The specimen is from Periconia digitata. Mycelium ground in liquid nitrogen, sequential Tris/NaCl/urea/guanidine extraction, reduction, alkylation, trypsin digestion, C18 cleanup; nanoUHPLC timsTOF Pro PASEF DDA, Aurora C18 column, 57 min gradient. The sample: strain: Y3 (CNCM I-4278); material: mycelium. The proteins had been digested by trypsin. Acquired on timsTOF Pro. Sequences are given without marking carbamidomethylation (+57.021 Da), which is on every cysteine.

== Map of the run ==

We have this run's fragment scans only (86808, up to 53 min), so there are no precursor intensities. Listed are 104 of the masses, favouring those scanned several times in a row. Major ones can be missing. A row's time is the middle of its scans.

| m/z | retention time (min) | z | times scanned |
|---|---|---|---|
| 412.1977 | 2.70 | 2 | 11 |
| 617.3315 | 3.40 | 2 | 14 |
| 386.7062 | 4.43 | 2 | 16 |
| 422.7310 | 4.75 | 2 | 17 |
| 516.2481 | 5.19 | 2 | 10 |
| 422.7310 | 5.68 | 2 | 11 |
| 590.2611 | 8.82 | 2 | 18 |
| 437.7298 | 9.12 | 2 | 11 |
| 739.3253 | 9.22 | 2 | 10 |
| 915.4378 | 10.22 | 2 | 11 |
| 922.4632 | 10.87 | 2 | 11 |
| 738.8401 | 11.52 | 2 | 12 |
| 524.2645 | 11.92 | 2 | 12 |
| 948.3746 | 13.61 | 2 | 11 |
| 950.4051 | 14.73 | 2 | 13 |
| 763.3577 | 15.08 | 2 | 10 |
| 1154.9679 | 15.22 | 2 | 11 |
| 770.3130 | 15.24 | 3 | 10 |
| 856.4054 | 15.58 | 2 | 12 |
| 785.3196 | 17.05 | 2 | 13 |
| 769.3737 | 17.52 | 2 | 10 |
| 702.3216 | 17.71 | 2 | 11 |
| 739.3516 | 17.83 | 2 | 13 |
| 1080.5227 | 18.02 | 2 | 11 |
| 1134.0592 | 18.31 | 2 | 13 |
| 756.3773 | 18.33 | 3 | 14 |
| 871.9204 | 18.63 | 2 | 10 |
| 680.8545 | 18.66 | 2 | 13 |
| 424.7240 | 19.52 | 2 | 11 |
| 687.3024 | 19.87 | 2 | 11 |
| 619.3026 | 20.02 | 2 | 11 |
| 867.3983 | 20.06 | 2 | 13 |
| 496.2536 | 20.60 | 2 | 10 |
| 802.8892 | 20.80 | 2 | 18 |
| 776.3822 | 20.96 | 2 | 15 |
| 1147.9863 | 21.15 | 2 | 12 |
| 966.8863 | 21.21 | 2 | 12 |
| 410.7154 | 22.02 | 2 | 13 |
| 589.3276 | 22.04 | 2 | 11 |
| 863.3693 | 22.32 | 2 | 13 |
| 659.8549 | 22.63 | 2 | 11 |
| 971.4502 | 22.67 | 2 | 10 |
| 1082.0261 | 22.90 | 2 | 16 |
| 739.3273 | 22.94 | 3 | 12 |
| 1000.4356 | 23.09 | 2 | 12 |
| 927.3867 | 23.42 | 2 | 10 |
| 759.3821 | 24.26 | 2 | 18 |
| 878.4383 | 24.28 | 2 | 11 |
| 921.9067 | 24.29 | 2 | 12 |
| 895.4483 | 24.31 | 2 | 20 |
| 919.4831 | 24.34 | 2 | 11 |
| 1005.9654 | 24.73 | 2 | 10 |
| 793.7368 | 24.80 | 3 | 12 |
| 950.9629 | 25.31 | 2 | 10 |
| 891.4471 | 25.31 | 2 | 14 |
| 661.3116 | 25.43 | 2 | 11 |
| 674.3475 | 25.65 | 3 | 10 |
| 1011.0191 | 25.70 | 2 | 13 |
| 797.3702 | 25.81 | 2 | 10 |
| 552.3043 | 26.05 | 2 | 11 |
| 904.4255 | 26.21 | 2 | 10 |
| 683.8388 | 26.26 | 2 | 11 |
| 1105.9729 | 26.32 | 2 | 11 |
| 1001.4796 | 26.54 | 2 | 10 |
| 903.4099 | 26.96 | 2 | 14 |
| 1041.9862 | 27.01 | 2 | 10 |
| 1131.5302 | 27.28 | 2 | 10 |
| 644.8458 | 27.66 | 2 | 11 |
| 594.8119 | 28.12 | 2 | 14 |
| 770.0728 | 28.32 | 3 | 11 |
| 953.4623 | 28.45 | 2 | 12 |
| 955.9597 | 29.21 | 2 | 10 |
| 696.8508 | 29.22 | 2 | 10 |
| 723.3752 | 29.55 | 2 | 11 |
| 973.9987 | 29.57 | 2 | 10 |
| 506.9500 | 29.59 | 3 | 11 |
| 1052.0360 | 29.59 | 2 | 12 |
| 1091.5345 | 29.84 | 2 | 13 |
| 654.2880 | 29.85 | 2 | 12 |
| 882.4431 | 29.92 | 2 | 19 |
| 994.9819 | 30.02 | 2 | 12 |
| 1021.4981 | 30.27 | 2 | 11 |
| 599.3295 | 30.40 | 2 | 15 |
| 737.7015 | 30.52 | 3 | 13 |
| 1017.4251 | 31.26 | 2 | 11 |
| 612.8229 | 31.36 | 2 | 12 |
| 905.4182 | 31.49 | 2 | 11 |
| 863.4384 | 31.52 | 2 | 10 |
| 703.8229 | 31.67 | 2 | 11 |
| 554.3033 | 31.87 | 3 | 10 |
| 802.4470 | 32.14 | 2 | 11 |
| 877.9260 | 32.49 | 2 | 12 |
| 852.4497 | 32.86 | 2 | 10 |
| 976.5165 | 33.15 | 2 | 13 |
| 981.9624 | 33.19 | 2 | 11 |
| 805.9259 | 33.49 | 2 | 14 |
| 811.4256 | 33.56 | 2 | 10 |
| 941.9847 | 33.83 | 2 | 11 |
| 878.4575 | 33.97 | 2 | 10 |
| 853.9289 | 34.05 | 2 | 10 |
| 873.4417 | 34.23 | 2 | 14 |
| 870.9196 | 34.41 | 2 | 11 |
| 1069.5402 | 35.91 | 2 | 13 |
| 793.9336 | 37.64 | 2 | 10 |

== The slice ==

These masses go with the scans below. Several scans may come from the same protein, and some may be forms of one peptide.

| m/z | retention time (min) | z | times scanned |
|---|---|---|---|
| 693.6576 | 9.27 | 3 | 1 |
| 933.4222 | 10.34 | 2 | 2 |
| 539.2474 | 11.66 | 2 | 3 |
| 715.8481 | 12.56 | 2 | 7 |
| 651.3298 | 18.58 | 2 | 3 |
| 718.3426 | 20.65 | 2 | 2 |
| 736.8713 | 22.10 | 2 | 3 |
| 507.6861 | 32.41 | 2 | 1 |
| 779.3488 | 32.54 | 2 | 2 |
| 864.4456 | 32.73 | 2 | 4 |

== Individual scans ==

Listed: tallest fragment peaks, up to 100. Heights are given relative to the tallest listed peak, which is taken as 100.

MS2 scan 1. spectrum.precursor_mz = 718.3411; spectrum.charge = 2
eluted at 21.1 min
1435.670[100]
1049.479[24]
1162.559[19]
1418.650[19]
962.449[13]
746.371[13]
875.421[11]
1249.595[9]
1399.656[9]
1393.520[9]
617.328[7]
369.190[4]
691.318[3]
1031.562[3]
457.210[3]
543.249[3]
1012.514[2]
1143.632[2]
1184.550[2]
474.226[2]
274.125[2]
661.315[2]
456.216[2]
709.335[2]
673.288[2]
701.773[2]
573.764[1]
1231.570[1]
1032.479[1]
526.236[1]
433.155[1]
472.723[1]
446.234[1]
Matched peaks:
- b3-H2O, 369.190
- int. SSEE, 433.155
- a4, 446.234
- b4-H2O, 456.216
- y9-H2O++, 472.723
- b4, 474.226
- b5-H2O, 543.249
- y6, 617.328
- prec-H2O++, 709.335
- y7, 746.371
- y8, 875.421
- y9, 962.449
- y10, 1049.479
- y11, 1162.559
- y12-H2O, 1231.570
- y12, 1249.595
- prec, 1435.670
Peptide call: WSISSEETNGAVR
Match confidence: 99%

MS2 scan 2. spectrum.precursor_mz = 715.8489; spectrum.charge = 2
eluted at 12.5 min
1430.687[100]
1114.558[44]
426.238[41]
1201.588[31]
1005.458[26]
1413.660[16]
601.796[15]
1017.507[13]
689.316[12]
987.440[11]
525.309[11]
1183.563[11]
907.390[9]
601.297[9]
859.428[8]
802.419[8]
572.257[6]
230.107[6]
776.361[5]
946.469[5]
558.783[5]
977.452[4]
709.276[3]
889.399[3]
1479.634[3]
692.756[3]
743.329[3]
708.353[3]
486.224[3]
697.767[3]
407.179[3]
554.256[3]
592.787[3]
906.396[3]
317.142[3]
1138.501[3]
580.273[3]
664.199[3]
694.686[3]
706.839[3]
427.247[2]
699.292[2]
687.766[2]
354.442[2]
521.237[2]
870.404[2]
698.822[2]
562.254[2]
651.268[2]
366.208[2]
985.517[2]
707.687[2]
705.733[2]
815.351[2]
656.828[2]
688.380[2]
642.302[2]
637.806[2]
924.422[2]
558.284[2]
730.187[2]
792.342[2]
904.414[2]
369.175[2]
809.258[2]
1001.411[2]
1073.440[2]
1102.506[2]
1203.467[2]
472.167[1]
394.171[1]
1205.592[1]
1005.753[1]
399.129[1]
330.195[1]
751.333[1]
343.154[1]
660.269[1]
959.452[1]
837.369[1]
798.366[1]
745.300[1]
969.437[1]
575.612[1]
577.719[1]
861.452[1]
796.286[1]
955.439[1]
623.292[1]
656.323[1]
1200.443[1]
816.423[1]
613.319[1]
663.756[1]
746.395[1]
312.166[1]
Matched peaks:
- y3-NH3, 312.166
- b3, 317.142
- y4, 426.238
- y5, 525.309
- b6-H2O, 554.256
- b6, 572.257
- y13-NH3++, 592.787
- y13++, 601.297
- y14-H2O++, 656.323
- y14-NH3++, 656.828
- y6, 688.380
- prec-H2O++, 706.839
- b9, 743.329
- y8, 802.419
- y9, 859.428
- b10, 906.396
- y10, 946.469
- b11-H2O, 987.440
- b11, 1005.458
- y11, 1017.507
- b12, 1102.506
- y12, 1114.558
- y13-H2O, 1183.563
- y13, 1201.588
- prec, 1430.687
Peptide call: TQSPASGGGYVPPGR
Match confidence: 99%

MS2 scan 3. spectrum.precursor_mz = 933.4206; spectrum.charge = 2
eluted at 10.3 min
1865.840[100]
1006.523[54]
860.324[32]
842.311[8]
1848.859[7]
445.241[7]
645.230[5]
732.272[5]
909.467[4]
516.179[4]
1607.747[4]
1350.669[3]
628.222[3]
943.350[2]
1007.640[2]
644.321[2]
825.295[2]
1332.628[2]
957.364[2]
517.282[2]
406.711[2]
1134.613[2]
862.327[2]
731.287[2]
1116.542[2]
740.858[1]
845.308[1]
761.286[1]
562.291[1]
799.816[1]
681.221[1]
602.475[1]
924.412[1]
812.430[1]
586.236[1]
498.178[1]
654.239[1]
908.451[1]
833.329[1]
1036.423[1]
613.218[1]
Matched peaks:
- y9++, 406.711
- y5, 445.241
- b4-H2O, 498.178
- b4, 516.179
- int. PPPAQA, 562.291
- b5-NH3, 628.222
- y7, 644.321
- b5, 645.230
- b6, 732.272
- y9, 812.430
- b7-H2O, 842.311
- b7, 860.324
- y10, 909.467
- prec-H2O++, 924.412
- b8, 957.364
- y11, 1006.523
- b9-H2O, 1036.423
- y14-H2O, 1332.628
- y14, 1350.669
- y16, 1607.747
- prec, 1865.840
Peptide call: EEEQESQPPPAQAPSGGK
Match confidence: 90%

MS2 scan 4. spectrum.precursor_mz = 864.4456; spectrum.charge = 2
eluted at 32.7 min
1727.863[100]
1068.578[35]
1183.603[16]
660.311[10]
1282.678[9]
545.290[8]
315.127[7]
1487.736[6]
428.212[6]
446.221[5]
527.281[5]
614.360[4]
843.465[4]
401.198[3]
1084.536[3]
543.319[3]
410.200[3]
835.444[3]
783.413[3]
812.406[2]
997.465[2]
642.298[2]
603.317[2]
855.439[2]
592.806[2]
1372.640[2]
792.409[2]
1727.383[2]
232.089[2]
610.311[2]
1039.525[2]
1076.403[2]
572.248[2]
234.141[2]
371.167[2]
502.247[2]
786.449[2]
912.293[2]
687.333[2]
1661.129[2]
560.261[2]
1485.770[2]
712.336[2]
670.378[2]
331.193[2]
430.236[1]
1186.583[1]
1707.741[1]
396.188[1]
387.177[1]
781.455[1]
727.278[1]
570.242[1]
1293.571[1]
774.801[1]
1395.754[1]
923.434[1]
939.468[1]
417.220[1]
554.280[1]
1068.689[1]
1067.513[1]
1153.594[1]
Matched peaks:
- b3, 232.089
- b4-H2O, 315.127
- b5-H2O, 428.212
- b5, 446.221
- b6-H2O, 527.281
- y4, 543.319
- b6, 545.290
- y5, 614.360
- b7-H2O, 642.298
- b7, 660.311
- y15-H2O++, 783.413
- y7, 786.449
- y15++, 792.409
- y16-NH3++, 812.406
- y8, 843.465
- prec-H2O++, 855.439
- y10, 1068.578
- y11, 1183.603
- y12, 1282.678
- y13, 1395.754
Peptide call: SGSTLVDPQGTAAWLPK
Match confidence: 99%

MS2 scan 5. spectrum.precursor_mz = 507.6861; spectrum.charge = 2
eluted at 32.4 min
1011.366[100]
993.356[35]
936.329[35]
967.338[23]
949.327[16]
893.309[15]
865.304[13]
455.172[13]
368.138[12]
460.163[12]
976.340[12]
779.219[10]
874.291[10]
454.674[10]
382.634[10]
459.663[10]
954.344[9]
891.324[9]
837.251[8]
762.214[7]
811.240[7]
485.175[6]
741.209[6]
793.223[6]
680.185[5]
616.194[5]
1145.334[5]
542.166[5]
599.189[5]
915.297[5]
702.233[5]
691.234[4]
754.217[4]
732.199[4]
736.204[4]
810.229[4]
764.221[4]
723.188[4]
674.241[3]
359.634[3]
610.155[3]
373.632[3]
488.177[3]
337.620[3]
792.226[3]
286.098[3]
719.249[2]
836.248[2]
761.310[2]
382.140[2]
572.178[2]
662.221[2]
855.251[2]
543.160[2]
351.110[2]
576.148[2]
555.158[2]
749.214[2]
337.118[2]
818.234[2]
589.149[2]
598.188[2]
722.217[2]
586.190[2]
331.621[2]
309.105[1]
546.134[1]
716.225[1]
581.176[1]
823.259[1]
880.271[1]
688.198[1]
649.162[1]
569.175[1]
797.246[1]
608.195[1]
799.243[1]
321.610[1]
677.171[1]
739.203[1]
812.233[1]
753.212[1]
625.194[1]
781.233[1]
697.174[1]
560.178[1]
Matched peaks: no assignments
Peptide call: no reliable match

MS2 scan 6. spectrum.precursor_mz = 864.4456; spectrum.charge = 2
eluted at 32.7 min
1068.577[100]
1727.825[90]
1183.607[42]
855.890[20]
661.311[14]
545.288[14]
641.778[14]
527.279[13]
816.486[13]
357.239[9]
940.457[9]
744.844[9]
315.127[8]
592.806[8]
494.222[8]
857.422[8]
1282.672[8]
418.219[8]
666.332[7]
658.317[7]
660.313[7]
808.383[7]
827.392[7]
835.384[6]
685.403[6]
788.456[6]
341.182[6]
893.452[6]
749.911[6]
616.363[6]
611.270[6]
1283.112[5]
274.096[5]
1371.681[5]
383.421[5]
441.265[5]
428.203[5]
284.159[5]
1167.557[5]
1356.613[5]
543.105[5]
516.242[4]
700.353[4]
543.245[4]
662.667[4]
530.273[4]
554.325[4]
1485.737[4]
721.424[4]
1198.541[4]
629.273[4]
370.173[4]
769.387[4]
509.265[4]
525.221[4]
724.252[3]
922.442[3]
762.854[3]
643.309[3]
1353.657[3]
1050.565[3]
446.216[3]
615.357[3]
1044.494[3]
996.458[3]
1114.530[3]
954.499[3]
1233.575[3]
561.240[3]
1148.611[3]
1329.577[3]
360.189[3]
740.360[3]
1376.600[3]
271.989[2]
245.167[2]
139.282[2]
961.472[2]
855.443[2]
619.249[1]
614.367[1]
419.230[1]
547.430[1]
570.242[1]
The same precursor as scan 4 and at about the same time. Recurring here: scan 4's b5, b6, b7, y5, y10, y11 and y12.
Matched peaks:
- b4-H2O, 315.127
- b5-H2O, 428.203
- b5, 446.216
- b6-H2O, 527.279
- b6, 545.288
- y5, 614.367
- b7, 660.313
- y6, 685.403
- prec-H2O++, 855.443
- y9-NH3, 954.499
- y10-H2O, 1050.565
- y10, 1068.577
- b12, 1114.530
- b13-H2O, 1167.557
- y11, 1183.607
- y12, 1282.672
- b14-H2O, 1353.657
Peptide call: SGSTLVDPQGTAAWLPK
Match confidence: 90%

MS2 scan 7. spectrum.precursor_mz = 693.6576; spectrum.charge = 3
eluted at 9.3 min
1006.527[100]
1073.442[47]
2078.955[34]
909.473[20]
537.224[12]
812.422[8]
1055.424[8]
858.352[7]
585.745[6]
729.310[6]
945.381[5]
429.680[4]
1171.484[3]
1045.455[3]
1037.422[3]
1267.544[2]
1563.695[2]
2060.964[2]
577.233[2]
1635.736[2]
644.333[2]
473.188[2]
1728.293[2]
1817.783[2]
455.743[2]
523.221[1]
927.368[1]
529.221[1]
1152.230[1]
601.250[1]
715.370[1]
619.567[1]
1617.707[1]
Relative to scan 3, this peptide measures about 213.12 Da heavier. Shared peaks include scan 3's y7, y9, y10 and y11. Shifted by that mass: scan 3's b4 to 729.310 (b6 here), b5 to 858.352 (b7 here), b6 to 945.381 (b8 here), b7 to 1073.442 (b9 here).
Matched peaks:
- b7++, 429.680
- b9++, 537.224
- b10-NH3++, 577.233
- b10++, 585.745
- b5, 601.250
- y7, 644.333
- y8, 715.370
- b6, 729.310
- y9, 812.422
- b7, 858.352
- y10, 909.473
- b8-H2O, 927.368
- b8, 945.381
- y11, 1006.527
- b9-H2O, 1055.424
- b9, 1073.442
- b11, 1267.544
- b14, 1563.695
- b15-NH3, 1617.707
- prec, 2078.955
Peptide call: GREEEQESQPPPAQAPSGGK
Match confidence: 99%

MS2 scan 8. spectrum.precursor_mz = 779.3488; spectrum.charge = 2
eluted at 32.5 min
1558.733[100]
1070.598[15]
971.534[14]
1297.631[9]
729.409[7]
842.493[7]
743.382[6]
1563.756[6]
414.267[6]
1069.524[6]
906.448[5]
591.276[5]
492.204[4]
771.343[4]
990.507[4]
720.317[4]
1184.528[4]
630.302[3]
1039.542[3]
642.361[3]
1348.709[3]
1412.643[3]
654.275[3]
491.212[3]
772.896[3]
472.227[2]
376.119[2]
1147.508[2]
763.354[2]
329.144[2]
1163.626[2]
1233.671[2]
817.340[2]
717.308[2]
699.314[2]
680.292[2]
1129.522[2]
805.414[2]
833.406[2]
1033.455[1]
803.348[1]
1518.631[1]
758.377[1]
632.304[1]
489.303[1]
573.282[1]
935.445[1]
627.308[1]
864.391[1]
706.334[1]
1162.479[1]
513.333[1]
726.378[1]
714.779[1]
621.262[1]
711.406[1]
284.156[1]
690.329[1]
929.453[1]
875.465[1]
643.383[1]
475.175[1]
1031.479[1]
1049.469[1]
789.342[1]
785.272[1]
Matched peaks: no assignments
Peptide call: no peptide assigned

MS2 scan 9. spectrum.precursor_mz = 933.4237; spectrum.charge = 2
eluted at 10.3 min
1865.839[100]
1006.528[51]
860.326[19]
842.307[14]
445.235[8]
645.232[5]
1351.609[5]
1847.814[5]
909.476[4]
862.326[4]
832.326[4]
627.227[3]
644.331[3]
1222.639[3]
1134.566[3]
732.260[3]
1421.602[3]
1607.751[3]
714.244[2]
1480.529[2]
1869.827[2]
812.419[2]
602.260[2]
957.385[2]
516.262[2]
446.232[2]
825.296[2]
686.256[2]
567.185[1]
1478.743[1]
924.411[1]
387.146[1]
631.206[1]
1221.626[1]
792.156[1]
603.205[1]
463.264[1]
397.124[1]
The same precursor as scan 3 and at about the same time. Recurring here: scan 3's b7, b8, y5, y7, y9, y10, y11 and y16.
Matched peaks:
- int. EEQ, 387.146
- y5, 445.235
- y10-H2O++, 446.232
- b5-H2O, 627.227
- y7, 644.331
- b5, 645.232
- b6-H2O, 714.244
- b6, 732.260
- y9, 812.419
- a7, 832.326
- b7-H2O, 842.307
- b7, 860.326
- y10, 909.476
- prec-H2O++, 924.411
- b8, 957.385
- y11, 1006.528
- y12, 1134.566
- y13, 1221.626
- b13, 1421.602
- y15, 1478.743
- y16, 1607.751
- prec, 1865.839
Peptide call: EEEQESQPPPAQAPSGGK
Match confidence: 99%

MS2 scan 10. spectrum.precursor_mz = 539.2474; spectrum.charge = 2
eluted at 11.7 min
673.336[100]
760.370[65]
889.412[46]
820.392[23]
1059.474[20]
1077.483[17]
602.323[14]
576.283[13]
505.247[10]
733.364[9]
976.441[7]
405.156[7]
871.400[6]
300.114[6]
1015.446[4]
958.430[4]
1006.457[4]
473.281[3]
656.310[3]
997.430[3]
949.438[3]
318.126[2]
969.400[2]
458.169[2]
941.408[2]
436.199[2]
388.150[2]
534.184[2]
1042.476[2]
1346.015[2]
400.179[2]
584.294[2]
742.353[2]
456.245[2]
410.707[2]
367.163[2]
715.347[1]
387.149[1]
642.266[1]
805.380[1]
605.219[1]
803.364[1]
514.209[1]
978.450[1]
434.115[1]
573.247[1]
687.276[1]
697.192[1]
Matched peaks:
- b3-H2O, 300.114
- b3, 318.126
- b4-H2O, 387.149
- b4, 405.156
- y8-H2O++, 436.199
- y4, 505.247
- b6, 573.247
- y5, 576.283
- b7-H2O, 642.266
- y6-NH3, 656.310
- y6, 673.336
- y7-H2O, 742.353
- y7, 760.370
- y8-H2O, 871.400
- y8, 889.412
- y9-H2O, 958.430
- y9, 976.441
- prec, 1077.483
Peptide call: TSESPASGWR
Match confidence: 99%

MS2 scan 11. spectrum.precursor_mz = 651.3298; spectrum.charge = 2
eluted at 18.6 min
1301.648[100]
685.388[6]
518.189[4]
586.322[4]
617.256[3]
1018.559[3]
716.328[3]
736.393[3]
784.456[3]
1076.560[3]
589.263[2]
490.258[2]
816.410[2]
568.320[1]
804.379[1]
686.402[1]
Matched peaks: no assignments
Peptide call: none found

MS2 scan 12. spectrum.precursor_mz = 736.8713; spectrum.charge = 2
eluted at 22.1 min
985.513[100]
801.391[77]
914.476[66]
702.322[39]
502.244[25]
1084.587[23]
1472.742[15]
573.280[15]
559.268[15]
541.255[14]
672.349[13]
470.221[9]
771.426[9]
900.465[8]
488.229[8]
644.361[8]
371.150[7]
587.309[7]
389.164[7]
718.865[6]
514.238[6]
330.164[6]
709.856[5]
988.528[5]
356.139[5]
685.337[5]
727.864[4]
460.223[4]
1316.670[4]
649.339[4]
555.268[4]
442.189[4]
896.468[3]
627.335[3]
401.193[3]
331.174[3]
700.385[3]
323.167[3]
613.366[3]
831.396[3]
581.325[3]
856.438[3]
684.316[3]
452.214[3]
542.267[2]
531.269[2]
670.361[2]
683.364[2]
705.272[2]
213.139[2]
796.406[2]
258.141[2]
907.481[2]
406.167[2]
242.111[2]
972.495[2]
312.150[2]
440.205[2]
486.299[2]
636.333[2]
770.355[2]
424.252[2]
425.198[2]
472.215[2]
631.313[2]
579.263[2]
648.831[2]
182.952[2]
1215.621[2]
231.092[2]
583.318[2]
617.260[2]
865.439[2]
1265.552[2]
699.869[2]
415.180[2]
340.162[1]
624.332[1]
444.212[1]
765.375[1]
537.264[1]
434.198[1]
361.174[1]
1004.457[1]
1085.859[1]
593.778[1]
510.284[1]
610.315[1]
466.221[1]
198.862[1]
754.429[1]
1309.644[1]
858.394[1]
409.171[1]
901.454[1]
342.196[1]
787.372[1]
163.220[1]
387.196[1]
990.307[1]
Matched peaks: no assignments
Peptide call: no peptide assigned

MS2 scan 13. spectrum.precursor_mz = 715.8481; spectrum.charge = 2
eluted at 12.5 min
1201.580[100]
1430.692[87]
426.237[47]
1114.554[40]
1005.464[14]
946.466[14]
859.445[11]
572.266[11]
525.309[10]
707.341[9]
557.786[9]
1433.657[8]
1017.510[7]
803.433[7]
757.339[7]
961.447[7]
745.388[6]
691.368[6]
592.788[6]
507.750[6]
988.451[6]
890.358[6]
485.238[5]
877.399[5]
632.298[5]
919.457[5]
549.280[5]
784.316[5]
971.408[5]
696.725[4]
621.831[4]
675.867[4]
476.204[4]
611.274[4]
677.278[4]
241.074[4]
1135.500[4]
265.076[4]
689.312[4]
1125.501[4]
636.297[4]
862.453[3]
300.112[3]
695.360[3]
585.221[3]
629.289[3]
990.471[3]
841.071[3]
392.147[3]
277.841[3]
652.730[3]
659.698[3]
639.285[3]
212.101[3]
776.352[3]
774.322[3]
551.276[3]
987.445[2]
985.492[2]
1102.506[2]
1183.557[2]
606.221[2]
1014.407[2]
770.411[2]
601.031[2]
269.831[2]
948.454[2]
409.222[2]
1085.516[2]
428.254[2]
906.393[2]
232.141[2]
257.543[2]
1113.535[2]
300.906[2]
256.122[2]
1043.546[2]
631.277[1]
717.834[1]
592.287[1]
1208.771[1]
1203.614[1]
Same precursor as scan 2 and at about the same time. Shared peaks include that scan's b11, b12, y5, y9, y10, y11, y12 and y13.
Matched peaks:
- b2-H2O, 212.101
- y2, 232.141
- y4-NH3, 409.222
- b5, 485.238
- y5, 525.309
- y12-NH3++, 549.280
- y12++, 557.786
- b6, 572.266
- y13-H2O++, 592.287
- y13-NH3++, 592.788
- b7-H2O, 611.274
- b7, 629.289
- prec-NH3++, 707.341
- y7, 745.388
- y9, 859.445
- b10, 906.393
- y10, 946.466
- b11-H2O, 987.445
- b11-NH3, 988.451
- b11, 1005.464
- y11, 1017.510
- b12, 1102.506
- y12, 1114.554
- y13, 1201.580
- prec, 1430.692
Peptide call: TQSPASGGGYVPPGR
Match confidence: 99%

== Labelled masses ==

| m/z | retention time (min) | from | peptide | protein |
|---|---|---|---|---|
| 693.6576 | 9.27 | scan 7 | GREEEQESQPPPAQAPSGGK | TIF32 |
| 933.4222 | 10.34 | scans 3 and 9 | EEEQESQPPPAQAPSGGK | TIF32 |
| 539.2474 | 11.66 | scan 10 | TSESPASGWR | TIF32 |
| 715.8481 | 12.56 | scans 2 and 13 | TQSPASGGGYVPPGR | TIF32 |
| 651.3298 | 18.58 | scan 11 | unlabelled | - |
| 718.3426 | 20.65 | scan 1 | WSISSEETNGAVR | Glycosyl hydrolase (A0A9W4UN60) |
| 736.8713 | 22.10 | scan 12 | unlabelled | - |
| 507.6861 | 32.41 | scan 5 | unlabelled | - |
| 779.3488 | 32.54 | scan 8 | unlabelled | - |
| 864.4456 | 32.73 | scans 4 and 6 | SGSTLVDPQGTAAWLPK | Glycosyl hydrolase (A0A9W4UN60) |

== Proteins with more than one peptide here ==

- Scans 1, 4 and 6: 2 peptides of Glycosyl hydrolase (PDIGIT_LOCUS12179, A0A9W4UN60). These scans cover residues 302-318 and 697-709 of its 756 residues.
- Scans 2, 3, 7, 9, 10 and 13: 4 peptides of Eukaryotic translation initiation factor 3 subunit A (TIF32, A0A9W4UKF9). These scans cover residues 980-989, 1025-1039 and 1054-1073 of its 1084 residues.